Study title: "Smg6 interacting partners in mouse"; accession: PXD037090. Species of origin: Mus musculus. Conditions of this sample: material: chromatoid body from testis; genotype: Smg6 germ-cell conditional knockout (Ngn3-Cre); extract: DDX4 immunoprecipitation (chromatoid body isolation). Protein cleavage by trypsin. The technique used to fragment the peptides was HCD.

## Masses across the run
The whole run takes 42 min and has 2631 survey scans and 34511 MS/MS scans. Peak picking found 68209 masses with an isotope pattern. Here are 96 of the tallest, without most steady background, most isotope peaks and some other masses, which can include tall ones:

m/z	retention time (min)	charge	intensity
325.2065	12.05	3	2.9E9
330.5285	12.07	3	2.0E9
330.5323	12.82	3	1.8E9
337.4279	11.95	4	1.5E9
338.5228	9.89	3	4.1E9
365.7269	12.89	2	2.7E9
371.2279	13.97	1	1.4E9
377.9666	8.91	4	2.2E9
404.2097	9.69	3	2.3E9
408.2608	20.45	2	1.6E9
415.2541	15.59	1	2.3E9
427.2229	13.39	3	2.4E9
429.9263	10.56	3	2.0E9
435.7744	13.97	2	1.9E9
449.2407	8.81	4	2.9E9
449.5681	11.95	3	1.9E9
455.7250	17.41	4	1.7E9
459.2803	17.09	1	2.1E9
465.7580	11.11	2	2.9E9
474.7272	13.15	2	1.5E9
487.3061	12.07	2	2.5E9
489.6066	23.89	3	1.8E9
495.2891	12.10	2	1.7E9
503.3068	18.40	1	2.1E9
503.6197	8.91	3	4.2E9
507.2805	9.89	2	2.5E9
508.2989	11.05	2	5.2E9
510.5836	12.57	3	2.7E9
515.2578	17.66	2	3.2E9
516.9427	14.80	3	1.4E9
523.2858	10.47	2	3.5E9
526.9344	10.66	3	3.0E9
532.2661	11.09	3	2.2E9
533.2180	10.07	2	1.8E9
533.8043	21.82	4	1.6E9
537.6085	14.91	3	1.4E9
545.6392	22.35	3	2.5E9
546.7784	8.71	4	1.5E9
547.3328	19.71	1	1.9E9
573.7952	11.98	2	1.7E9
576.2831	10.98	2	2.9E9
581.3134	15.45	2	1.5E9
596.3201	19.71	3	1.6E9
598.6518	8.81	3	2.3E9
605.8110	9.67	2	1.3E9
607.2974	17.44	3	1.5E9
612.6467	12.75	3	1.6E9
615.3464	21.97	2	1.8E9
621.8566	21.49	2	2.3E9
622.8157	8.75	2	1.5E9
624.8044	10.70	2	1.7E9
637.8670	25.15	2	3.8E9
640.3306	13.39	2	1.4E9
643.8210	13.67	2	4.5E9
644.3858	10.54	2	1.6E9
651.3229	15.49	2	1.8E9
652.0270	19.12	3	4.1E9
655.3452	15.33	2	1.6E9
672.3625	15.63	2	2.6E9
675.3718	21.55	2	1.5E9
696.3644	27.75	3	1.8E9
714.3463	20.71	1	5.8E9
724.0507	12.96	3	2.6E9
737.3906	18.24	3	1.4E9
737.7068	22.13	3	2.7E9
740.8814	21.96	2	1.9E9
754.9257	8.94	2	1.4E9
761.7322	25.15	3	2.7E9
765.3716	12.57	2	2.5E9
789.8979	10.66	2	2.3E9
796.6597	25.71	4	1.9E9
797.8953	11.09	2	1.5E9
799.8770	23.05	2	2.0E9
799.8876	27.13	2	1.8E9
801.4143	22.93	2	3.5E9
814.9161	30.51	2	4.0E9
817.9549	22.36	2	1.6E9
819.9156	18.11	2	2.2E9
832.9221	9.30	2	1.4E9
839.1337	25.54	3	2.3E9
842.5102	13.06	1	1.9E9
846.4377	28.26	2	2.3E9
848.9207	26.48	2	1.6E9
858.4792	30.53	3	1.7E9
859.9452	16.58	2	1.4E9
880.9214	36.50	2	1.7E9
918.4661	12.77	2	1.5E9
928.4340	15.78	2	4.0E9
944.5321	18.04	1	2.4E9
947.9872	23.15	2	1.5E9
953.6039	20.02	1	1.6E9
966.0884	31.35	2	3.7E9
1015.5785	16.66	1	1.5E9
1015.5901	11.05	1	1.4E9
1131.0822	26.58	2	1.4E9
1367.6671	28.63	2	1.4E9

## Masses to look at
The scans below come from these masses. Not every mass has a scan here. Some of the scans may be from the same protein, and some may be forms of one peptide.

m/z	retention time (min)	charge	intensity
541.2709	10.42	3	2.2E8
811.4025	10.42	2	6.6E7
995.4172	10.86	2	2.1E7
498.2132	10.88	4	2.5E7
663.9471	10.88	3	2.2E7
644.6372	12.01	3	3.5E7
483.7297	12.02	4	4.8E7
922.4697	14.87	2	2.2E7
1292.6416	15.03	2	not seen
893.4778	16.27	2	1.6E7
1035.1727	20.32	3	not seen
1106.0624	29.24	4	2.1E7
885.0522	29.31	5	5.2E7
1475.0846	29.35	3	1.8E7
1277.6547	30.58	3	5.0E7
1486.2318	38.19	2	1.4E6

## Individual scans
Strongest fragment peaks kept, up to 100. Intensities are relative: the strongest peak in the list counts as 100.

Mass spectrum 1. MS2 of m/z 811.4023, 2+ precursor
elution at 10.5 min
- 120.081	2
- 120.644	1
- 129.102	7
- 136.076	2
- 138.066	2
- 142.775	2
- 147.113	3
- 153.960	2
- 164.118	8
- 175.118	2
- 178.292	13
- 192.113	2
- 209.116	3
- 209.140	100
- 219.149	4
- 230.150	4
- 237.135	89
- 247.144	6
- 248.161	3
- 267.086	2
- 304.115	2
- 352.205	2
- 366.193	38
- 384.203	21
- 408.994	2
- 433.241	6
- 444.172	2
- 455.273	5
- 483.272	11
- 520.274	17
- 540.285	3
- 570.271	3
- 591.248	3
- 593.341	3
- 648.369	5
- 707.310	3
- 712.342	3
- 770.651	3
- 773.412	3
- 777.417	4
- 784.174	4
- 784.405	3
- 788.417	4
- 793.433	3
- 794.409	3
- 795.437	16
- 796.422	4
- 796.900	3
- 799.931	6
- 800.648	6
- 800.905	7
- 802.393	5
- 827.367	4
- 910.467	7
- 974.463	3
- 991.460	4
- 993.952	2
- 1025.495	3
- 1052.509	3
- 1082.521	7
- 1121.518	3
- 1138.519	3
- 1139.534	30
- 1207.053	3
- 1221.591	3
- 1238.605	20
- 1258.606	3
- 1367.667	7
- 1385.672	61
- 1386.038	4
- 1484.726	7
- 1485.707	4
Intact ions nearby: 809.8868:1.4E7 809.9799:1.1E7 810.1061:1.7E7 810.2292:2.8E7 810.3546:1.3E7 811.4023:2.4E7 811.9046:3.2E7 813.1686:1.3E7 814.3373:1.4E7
Putative peptide: HVFVGGDDFKSGQTK
Estimated confidence: almost certain
Peak assignments:
120.08	immonium F
129.10	y1-18
147.11	y1
209.14	a2
219.15	int(VF-28)
230.15	y2-18
237.14	b2
247.14	int(VF)
248.16	y2
366.19	b3-18
384.20	b3
433.24	y4
483.27	b4
520.27	y5
570.27	y11^2+
648.37	y6
712.34	b7
795.44	y7
802.39	precursor-18^2+
827.37	b8
910.47	y8
1025.50	y9
1082.52	y10
1121.52	y11-18
1139.53	y11
1238.61	y12
1367.67	y13-18
1385.67	y13

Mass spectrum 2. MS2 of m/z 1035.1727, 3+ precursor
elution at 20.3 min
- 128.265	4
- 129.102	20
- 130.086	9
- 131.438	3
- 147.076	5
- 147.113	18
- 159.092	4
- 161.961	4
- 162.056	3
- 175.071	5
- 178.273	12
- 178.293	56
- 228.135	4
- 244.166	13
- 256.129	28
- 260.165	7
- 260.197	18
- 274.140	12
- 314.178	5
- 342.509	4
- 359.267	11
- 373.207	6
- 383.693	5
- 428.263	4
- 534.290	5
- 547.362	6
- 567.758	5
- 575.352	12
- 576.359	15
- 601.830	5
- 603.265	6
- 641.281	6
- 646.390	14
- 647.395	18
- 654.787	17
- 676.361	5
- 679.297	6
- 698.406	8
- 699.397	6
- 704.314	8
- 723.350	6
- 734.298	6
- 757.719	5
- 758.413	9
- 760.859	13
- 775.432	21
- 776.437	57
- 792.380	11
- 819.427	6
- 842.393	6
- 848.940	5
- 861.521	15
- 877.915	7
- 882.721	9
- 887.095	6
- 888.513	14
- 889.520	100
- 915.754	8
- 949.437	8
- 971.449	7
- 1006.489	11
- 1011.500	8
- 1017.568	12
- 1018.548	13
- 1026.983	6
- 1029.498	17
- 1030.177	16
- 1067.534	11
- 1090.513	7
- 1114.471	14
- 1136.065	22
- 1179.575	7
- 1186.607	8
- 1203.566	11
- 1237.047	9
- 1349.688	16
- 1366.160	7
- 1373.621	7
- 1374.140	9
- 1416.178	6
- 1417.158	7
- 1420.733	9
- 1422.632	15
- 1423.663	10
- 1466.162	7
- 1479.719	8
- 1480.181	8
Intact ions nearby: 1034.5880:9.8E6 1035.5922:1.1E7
Putative peptide: SSVVDDMVHSNHVLYAPGERPDHCVVIK
Estimated confidence: almost certain
Peak assignments:
129.10	y1-18
130.09	y1-17
147.08	a2
147.11	y1
175.07	b2
256.13	b3-18
260.20	y2
274.14	b3
359.27	y3
373.21	b4
603.27	b6
654.79	b12^2+
698.41	y6
704.31	b13^2+
734.30	b7
760.86	b14^2+
842.39	b15^2+
848.94	y15^2+
877.92	b16^2+
1029.50	precursor-17^3+
1067.53	y19^2+
1136.07	y20^2+
1203.57	b22^2+
1349.69	y12
1366.16	y24^2+
1420.73	y13

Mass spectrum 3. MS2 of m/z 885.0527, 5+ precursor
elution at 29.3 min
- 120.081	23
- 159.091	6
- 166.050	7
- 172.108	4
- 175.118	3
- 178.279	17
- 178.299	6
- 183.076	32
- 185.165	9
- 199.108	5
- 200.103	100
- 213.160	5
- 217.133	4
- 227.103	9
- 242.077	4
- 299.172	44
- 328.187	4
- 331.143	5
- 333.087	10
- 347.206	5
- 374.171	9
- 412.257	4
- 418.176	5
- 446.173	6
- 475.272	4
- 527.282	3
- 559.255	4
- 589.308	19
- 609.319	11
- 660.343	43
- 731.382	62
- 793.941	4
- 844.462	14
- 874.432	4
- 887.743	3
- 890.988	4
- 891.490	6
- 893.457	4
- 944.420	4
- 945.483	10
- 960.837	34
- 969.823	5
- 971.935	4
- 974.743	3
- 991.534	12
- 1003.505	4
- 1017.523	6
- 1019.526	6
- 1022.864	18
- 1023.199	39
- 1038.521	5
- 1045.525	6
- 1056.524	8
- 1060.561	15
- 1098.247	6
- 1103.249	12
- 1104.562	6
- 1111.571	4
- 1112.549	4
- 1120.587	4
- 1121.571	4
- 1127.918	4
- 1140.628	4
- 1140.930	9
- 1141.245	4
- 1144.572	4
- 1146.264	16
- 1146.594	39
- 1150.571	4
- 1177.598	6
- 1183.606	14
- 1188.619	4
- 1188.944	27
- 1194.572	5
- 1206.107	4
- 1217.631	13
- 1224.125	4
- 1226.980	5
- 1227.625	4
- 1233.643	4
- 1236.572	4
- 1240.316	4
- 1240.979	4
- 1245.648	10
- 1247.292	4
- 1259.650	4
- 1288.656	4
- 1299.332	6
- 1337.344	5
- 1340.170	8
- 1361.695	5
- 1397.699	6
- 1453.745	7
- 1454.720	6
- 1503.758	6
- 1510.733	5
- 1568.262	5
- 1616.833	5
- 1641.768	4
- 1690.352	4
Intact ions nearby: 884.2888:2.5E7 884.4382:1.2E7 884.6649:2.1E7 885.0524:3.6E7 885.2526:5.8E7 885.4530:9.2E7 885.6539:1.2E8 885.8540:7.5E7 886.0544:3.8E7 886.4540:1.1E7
Putative peptide: AQVLDC[Carbamidomethyl]GLQEQLWPHMESLRPRPSVYIPEFIAANQTAR
Estimated confidence: almost certain
Peak assignments:
120.08	immonium F
159.09	immonium W
172.11	a2
175.12	y1
183.08	b2-17
185.17	int(VL-28)
199.11	int(PE-28)
200.10	b2
213.16	int(VL)
227.10	int(PE)
299.17	b3
328.19	int(VLD)
331.14	int(C[Carbamidomethyl]GL)
333.09	int(DC[Carbamidomethyl]G)
347.21	y3
374.17	int(PEF)
412.26	b4
446.17	int(LDC[Carbamidomethyl]G)
527.28	b5
589.31	y5
609.32	y11^2+
660.34	y6
731.38	y7
844.46	y8
960.84	y25^3+
991.53	y9
1022.86	y26^3+
1023.20	y26^3+ M+1
1060.56	y27^3+
1103.25	y28^3+
1120.59	y10
1146.26	y29^3+
1146.59	y29^3+ M+1
1188.94	y30^3+
1217.63	y11
1245.65	y32^3+
1337.34	y34^3+

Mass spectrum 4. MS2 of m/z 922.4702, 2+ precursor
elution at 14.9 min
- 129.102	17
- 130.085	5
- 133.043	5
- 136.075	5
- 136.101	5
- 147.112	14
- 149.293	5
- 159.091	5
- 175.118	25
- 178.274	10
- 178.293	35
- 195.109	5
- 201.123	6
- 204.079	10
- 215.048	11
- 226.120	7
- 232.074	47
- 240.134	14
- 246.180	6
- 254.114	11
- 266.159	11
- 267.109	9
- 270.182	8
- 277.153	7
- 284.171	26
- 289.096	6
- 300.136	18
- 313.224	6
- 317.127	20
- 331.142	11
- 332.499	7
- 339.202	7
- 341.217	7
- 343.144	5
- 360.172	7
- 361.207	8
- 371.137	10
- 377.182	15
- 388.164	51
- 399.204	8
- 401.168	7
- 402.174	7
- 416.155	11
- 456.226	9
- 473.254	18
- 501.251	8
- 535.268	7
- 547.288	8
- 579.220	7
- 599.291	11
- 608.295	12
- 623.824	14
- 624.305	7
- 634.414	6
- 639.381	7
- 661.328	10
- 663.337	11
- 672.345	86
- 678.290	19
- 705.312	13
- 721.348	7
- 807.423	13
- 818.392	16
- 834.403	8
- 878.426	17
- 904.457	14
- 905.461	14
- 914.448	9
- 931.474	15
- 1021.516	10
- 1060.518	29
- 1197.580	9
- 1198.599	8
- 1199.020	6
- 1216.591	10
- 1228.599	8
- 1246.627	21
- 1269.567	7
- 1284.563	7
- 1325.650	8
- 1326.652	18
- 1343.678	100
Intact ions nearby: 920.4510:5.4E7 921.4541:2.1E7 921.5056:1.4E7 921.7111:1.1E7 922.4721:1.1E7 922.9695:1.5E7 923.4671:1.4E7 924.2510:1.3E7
Putative peptide: AC[Carbamidomethyl]VGLPPQNHMLLEHK
Estimated confidence: almost certain
Peak assignments:
129.10	y1-18
130.09	y1-17
133.04	immonium C(cam)
147.11	y1
204.08	a2
226.12	int(PQ)
232.07	b2
266.16	y2-18
267.11	int(EH)
270.18	int(VGL)
284.17	y2
317.13	int(C[Carbamidomethyl]VG)
331.14	b3
388.16	b4
473.25	a5
501.25	b5
623.82	y10^2+
639.38	y5
663.34	y11-18^2+
672.35	y11^2+
705.31	int(PPQNHM)
878.43	y15-17^2+
1021.52	y8
1246.63	y10
1326.65	y11-17
1343.68	y11

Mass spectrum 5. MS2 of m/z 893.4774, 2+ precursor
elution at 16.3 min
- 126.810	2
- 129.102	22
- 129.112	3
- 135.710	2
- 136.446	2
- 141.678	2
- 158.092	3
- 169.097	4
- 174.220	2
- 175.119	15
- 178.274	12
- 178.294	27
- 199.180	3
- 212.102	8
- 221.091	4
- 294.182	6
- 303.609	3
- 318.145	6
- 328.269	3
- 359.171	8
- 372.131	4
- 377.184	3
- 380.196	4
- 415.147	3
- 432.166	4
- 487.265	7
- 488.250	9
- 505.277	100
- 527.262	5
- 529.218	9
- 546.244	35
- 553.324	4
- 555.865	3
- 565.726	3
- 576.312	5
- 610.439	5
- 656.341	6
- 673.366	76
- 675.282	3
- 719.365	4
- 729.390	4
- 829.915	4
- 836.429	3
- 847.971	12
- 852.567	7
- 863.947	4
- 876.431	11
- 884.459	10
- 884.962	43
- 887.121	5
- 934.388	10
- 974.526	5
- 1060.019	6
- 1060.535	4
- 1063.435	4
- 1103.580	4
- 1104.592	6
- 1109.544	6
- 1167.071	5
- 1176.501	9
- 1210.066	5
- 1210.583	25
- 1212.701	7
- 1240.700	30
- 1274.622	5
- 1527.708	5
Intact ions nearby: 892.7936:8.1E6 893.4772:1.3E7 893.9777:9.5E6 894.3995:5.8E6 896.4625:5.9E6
Putative peptide: KIVLRLEC[Carbamidomethyl]VEPNC[Carbamidomethyl]R
Estimated confidence: highly likely
Peak assignments:
129.11	immonium R
158.09	y1-17
175.12	y1
372.13	int(PNC[Carbamidomethyl])
432.17	y3-17
529.22	y4-17
546.24	y4
610.44	b5
675.28	y5
852.57	b7
884.46	precursor-18^2+
884.96	precursor-17^2+
934.39	y7
1063.44	y8
1176.50	y9
1240.70	b10

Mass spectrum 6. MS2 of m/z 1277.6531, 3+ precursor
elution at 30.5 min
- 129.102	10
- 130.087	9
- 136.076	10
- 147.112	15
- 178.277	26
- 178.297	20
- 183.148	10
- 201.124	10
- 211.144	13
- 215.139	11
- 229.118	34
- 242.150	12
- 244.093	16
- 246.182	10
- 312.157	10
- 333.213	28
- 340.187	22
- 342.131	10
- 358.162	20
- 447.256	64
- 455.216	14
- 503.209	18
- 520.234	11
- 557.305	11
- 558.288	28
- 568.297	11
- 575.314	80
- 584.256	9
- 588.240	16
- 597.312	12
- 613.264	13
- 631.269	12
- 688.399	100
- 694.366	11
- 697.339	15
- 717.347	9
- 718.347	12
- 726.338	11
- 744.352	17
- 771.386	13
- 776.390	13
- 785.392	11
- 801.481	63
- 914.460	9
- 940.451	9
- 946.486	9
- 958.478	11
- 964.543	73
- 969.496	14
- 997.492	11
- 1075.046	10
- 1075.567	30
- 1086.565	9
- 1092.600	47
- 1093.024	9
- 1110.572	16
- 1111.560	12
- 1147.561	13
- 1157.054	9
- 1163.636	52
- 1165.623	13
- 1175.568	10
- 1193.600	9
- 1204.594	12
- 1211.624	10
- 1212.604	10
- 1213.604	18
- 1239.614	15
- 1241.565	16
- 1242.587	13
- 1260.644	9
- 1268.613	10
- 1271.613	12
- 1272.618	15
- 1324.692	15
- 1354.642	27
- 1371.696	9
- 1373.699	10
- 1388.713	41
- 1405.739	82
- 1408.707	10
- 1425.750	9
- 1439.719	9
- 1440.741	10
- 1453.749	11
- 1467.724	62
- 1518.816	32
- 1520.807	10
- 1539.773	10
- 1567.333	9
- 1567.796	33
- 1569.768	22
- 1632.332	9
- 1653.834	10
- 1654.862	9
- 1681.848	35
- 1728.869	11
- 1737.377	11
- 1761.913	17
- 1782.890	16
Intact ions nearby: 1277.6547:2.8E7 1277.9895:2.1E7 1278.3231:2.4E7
Putative peptide: IDEPLEGSEDRIITITGTQ[Deamidated]DQIQNAQYLLQNSVK
Estimated confidence: about even
Peak assignments:
129.10	y1-18
130.09	y1-17
136.08	immonium Y
147.11	y1
183.15	int(PL-28)
201.12	a2
211.14	int(PL)
215.14	int(IT)
229.12	b2
242.15	int(QI)
244.09	int(DQ)
246.18	y2
333.21	y3
340.19	int(EPL)
342.13	int(DEP)
358.16	b3
447.26	y4
455.22	b4
557.31	y5-18
558.29	y5-17
568.30	b5
575.31	y5
688.40	y6
694.37	y12-18^2+
697.34	b6
776.39	b14-17^2+
801.48	y7
964.54	y8
1075.57	y9-17
1092.60	y9
1093.02	b20^2+
1157.05	b21^2+
1163.64	y10
1204.59	b22-18^2+
1213.60	b22^2+
1241.57	b11
1260.64	y11-17
1268.61	b23-18^2+
1354.64	b12
1388.71	y12-17
1405.74	y12
1467.72	b13
1518.82	y13
1567.80	y28^2+
1632.33	y29^2+
1681.85	b15
1728.87	y31-17^2+
1737.38	y31^2+
1761.91	y15
1782.89	b16

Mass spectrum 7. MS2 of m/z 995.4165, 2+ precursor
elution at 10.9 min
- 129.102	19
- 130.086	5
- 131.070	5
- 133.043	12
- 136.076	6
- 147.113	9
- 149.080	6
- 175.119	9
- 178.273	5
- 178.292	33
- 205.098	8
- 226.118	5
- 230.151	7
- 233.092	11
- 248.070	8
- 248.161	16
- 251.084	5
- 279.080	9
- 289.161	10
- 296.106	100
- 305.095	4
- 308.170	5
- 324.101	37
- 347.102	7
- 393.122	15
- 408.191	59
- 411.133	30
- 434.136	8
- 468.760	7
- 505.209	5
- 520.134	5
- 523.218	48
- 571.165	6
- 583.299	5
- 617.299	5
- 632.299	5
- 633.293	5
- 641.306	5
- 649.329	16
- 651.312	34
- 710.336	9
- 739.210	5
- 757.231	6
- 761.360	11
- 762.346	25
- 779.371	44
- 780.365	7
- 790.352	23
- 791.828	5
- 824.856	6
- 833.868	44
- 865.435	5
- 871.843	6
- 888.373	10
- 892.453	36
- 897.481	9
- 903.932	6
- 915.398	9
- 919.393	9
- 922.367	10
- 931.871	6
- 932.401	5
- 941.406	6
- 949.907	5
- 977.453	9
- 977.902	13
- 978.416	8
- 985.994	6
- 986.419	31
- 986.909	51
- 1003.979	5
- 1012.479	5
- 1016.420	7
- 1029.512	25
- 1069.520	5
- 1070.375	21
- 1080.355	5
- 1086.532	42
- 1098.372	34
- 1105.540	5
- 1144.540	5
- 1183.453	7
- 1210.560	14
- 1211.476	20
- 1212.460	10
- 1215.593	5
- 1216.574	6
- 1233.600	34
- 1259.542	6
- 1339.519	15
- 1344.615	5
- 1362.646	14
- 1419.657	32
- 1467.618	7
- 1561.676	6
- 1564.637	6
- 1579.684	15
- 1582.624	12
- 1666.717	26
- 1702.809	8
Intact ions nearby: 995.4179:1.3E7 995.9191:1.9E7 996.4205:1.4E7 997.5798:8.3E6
Putative peptide: C[Carbamidomethyl]YSC[Carbamidomethyl]GEFGHIQKDC[Carbamidomethyl]TK
Estimated confidence: almost certain
Peak assignments:
129.10	y1-18
130.09	y1-17
133.04	a1
136.08	immonium Y
147.11	y1
205.10	int(FG)
230.15	y2-18
248.07	int(SC[Carbamidomethyl])
248.16	y2
296.11	a2
308.17	int(GHI)
324.10	b2
347.10	int(C[Carbamidomethyl]GE)
393.12	b3-18
408.19	y3
411.13	b3
434.14	int(SC[Carbamidomethyl]GE)
505.21	y4-18
523.22	y4
571.17	b4
617.30	y10^2+
633.29	y5-18
651.31	y5
710.34	y12^2+
739.21	b6-18
757.23	b6
761.36	y6-18
762.35	y6-17
779.37	y6
790.35	y13^2+
791.83	b13^2+
824.86	y14-18^2+
833.87	y14^2+
871.84	b14^2+
892.45	y7
915.40	y15^2+
922.37	b15^2+
986.42	precursor-18^2+
986.91	precursor-17^2+
1012.48	y8-17
1029.51	y8
1069.52	y9-17
1070.38	a9
1080.36	b9-18
1086.53	y9
1098.37	b9
1215.59	y10-18
1216.57	y10-17
1233.60	y10
1339.52	b11
1362.65	y11
1419.66	y12
1467.62	b12
1561.68	y13-18
1564.64	b13-18
1579.68	y13
1582.62	b13
1666.72	y14

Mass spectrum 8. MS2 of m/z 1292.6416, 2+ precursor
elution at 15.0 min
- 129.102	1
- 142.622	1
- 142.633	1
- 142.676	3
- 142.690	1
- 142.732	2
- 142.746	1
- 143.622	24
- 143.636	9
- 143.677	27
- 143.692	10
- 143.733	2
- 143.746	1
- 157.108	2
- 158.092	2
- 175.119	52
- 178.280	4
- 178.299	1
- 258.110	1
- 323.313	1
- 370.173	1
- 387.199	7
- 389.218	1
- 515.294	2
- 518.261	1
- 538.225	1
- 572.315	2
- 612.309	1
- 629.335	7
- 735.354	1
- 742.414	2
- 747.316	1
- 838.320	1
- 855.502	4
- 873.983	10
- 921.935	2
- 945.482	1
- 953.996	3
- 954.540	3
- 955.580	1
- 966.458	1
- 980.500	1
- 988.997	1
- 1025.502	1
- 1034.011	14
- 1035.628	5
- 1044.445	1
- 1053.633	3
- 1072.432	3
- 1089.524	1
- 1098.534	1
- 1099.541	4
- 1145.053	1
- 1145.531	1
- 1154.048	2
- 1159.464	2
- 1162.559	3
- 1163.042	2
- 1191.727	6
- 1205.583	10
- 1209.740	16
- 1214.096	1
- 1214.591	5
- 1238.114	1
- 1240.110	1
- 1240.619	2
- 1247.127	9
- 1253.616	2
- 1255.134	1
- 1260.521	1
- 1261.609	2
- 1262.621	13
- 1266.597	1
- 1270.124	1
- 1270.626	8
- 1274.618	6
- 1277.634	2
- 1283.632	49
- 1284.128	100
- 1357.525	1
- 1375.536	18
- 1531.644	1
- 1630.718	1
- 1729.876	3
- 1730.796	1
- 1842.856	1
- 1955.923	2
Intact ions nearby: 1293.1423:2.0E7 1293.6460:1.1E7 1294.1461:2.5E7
Putative peptide: LFQEC[Carbamidomethyl]C[Carbamidomethyl]PHSTDRVVLIGGKPDR
Estimated confidence: almost certain
Peak assignments:
157.11	y1-18
158.09	y1-17
175.12	y1
258.11	int(QE)
370.17	y3-17
387.20	y3
389.22	b3
515.29	y4
518.26	b4
538.23	int(PHSTD)
572.32	y5
612.31	y6-17
629.34	y6
742.41	y7
838.32	b6
855.50	y8
873.98	y16^2+
921.94	b15^2+
945.48	y17-17^2+
954.00	y17^2+
1025.50	y18-17^2+
1034.01	y18^2+
1035.63	y10-18
1053.63	y10
1072.43	b8
1089.52	y19-18^2+
1098.53	y19^2+
1099.54	b19^2+
1154.05	y20-17^2+
1159.46	b9
1162.56	y20^2+
1191.73	y11-18
1205.58	b21^2+
1209.74	y11
1260.52	b10
1283.63	precursor-18^2+
1284.13	precursor-17^2+
1357.53	b11-18
1375.54	b11
1531.64	b12
1630.72	b13
1842.86	b15

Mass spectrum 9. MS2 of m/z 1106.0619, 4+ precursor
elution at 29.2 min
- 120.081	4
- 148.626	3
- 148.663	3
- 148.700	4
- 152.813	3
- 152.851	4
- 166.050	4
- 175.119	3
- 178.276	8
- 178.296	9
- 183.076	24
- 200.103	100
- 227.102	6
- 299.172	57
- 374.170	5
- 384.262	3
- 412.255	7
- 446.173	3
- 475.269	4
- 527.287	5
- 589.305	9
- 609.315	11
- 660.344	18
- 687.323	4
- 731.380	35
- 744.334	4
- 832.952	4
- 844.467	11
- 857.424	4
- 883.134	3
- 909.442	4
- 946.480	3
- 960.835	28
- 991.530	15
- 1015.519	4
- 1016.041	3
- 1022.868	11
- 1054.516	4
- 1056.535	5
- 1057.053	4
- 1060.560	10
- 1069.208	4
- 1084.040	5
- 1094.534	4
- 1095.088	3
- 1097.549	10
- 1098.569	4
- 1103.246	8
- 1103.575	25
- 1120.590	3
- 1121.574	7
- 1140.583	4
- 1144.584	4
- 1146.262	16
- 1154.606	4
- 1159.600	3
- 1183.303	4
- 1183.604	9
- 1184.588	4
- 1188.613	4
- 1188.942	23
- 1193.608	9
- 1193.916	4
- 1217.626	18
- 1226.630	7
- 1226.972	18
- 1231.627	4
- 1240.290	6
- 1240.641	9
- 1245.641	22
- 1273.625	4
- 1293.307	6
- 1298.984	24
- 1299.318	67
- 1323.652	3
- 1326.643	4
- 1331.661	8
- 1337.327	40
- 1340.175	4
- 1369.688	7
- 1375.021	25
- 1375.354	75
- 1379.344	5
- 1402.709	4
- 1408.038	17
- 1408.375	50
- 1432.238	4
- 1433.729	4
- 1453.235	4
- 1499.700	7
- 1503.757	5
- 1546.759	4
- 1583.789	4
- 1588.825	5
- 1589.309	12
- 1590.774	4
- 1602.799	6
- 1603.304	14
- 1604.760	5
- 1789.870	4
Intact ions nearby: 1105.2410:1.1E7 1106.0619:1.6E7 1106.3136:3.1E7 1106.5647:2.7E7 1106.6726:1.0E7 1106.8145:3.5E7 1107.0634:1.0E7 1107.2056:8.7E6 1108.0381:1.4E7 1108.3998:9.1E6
Same neutral mass as scan 3, in a different charge state and at about the same time. The peaks in common include scan 3's y25^3+, y26^3+, y27^3+, y28^3+, y29^3+, y30^3+, y32^3+ and y34^3+.
Putative peptide: AQVLDC[Carbamidomethyl]GLQEQLWPHMESLRPRPSVYIPEFIAANQTAR
Estimated confidence: almost certain
Peak assignments:
120.08	immonium F
175.12	y1
183.08	b2-17
200.10	b2
227.10	int(PE)
299.17	b3
374.17	int(PEF)
384.26	a4
412.26	b4
446.17	int(LDC[Carbamidomethyl]G)
475.27	y4
527.29	b5
589.31	y5
609.32	y11^2+
660.34	y6
687.32	b6
731.38	y7
744.33	b7
844.47	y8
857.42	b8
960.84	y25^3+
991.53	y9
1022.87	y26^3+
1060.56	y27^3+
1103.25	y28^3+
1103.58	y28^3+ M+1
1120.59	y10
1146.26	y29^3+
1188.94	y30^3+
1217.63	y11
1226.63	y31^3+
1226.97	y31^3+ M+1
1245.64	y32^3+
1298.98	y33^3+
1299.32	y33^3+ M+1
1337.33	y34^3+
1375.02	y35^3+
1375.35	y35^3+ M+1
1408.04	y36^3+
1408.38	y36^3+ M+1
1432.24	y25-17^2+
1602.80	b27^2+
1603.30	b27^2+ M+1

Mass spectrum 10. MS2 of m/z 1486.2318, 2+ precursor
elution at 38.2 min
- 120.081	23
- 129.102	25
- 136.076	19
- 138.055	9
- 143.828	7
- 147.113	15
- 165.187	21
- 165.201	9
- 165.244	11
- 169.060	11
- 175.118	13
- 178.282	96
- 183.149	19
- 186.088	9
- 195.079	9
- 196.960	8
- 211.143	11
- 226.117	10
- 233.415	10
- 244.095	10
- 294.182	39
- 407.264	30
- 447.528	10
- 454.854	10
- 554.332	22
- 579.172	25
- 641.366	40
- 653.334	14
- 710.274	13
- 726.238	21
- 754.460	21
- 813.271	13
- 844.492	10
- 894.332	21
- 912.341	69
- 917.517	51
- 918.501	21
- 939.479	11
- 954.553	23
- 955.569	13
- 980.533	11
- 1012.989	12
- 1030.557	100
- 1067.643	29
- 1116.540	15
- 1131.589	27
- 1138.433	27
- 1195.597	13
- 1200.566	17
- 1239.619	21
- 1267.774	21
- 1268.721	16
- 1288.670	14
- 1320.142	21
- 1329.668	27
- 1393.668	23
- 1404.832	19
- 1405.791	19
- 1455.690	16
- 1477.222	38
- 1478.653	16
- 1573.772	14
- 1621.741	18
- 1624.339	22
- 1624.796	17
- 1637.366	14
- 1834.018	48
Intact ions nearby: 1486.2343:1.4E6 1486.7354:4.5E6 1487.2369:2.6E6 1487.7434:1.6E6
Putative peptide: VSFC[Carbamidomethyl]TDSDPEPQGFHTVLSLLSFLFK
Estimated confidence: almost certain
Peak assignments:
120.08	immonium F
129.10	y1-18
147.11	y1
186.09	int(QG)
226.12	int(PQ)
294.18	y2
407.26	y3
554.33	y4
641.37	y5
710.27	b6
754.46	y6
894.33	b8-18
912.34	b8
917.52	y16^2+
954.55	y8
1030.56	y18^2+
1067.64	y9
1131.59	y20^2+
1138.43	b10
1200.57	b22-18^2+
1239.62	y22^2+
1267.77	y11
1404.83	y12
1477.22	precursor-18^2+
1834.02	y16

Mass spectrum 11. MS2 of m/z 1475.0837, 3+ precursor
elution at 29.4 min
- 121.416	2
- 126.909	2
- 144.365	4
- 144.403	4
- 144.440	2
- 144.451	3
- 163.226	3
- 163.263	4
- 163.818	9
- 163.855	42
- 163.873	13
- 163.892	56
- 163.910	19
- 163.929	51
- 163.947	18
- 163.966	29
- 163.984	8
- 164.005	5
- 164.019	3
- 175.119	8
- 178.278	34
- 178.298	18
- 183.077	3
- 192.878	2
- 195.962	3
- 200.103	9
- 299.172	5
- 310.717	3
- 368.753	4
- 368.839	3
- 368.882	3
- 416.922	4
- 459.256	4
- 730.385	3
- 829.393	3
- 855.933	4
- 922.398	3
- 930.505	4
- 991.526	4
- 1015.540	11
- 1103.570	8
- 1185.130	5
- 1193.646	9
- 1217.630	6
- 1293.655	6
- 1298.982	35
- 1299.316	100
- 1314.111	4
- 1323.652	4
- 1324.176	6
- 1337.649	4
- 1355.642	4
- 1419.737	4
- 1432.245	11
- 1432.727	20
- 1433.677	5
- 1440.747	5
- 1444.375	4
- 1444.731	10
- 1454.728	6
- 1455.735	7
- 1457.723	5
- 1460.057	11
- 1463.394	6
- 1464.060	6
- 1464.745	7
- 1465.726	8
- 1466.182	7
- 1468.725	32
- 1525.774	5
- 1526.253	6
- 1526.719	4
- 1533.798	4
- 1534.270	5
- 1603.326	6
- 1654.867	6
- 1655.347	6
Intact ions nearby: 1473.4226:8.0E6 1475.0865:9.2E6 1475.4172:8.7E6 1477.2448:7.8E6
Putative peptide: AQVLDC[Carbamidomethyl]GLQEQLWPHMESLRPRPSVYIPEFIAANQTAR via the M+2 peak
Estimated confidence: highly likely
Peak assignments:
175.12	y1
183.08	b2-17
200.10	b2
299.17	b3
991.53	y9
1015.54	y18^2+
1103.57	y10-17
1185.13	y21-17^2+
1193.65	y21^2+
1217.63	y11
1337.65	b12-18
1355.64	b12
1432.25	y25-17^2+
1440.75	y25^2+
1455.74	b25-18^2+
1464.75	b25^2+
1468.73	precursor-17^3+
1533.80	y26^2+

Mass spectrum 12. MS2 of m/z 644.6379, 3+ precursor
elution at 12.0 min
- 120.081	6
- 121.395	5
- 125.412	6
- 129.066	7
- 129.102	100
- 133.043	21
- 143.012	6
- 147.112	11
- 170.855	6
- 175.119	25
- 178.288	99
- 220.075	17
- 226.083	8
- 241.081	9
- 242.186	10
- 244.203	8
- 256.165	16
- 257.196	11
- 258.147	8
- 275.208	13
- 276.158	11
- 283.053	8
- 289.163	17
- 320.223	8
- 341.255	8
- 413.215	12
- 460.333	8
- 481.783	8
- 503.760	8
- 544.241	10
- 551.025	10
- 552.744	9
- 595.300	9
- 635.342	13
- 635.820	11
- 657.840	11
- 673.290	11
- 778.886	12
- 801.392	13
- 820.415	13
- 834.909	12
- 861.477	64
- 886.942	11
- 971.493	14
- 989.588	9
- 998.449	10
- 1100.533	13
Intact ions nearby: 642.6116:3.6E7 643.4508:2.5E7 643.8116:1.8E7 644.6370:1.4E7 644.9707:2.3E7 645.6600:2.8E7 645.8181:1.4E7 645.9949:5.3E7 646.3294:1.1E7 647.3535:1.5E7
Putative peptide: C[Carbamidomethyl]SQNQTLEAVKEMHEK
Estimated confidence: almost certain
Peak assignments:
129.10	y1-18
133.04	a1
147.11	y1
220.08	a2
258.15	y2-18
276.16	y2
413.22	y3
657.84	y11^2+
673.29	y5
778.89	y13^2+
801.39	y6
971.49	y8
1100.53	y9

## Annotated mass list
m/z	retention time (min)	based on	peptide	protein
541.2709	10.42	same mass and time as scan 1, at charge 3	HVFVGGDDFKSGQTK	Isyna1
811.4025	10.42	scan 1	HVFVGGDDFKSGQTK	Isyna1
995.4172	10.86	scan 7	C[Carbamidomethyl]YSC[Carbamidomethyl]GEFGHIQKDC[Carbamidomethyl]TK	Cnbp
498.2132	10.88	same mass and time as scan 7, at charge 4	C[Carbamidomethyl]YSC[Carbamidomethyl]GEFGHIQKDC[Carbamidomethyl]TK	Cnbp
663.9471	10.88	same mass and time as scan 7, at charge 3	C[Carbamidomethyl]YSC[Carbamidomethyl]GEFGHIQKDC[Carbamidomethyl]TK	Cnbp
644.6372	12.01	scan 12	C[Carbamidomethyl]SQNQTLEAVKEMHEK	Predicted gene, 20814 (A0A087WRK1)
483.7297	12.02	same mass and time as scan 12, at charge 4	C[Carbamidomethyl]SQNQTLEAVKEMHEK	Predicted gene, 20814 (A0A087WRK1)
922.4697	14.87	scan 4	AC[Carbamidomethyl]VGLPPQNHMLLEHK	Isyna1
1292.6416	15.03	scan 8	LFQEC[Carbamidomethyl]C[Carbamidomethyl]PHSTDRVVLIGGKPDR	Hnrnpk
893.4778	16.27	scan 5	KIVLRLEC[Carbamidomethyl]VEPNC[Carbamidomethyl]R	Rpl36a
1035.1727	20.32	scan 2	SSVVDDMVHSNHVLYAPGERPDHCVVIK	Isyna1
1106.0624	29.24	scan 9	AQVLDC[Carbamidomethyl]GLQEQLWPHMESLRPRPSVYIPEFIAANQTAR	Isyna1
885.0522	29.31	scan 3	AQVLDC[Carbamidomethyl]GLQEQLWPHMESLRPRPSVYIPEFIAANQTAR	Isyna1
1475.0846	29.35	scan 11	AQVLDC[Carbamidomethyl]GLQEQLWPHMESLRPRPSVYIPEFIAANQTAR via the M+2 peak	Isyna1
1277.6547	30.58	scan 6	IDEPLEGSEDRIITITGTQ[Deamidated]DQIQNAQYLLQNSVK (uncertain)	Hnrnpk, if the peptide is right
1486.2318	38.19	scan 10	VSFC[Carbamidomethyl]TDSDPEPQGFHTVLSLLSFLFK	Isyna1

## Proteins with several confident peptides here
- Scans 1, 2, 3, 4, 9, 10 and 11: 5 peptides of Inositol-3-phosphate synthase 1 (Isyna1, Q9JHU9). These scans cover residues 154-191, 296-310, 357-384, 440-465 and 492-507 of its 557 residues.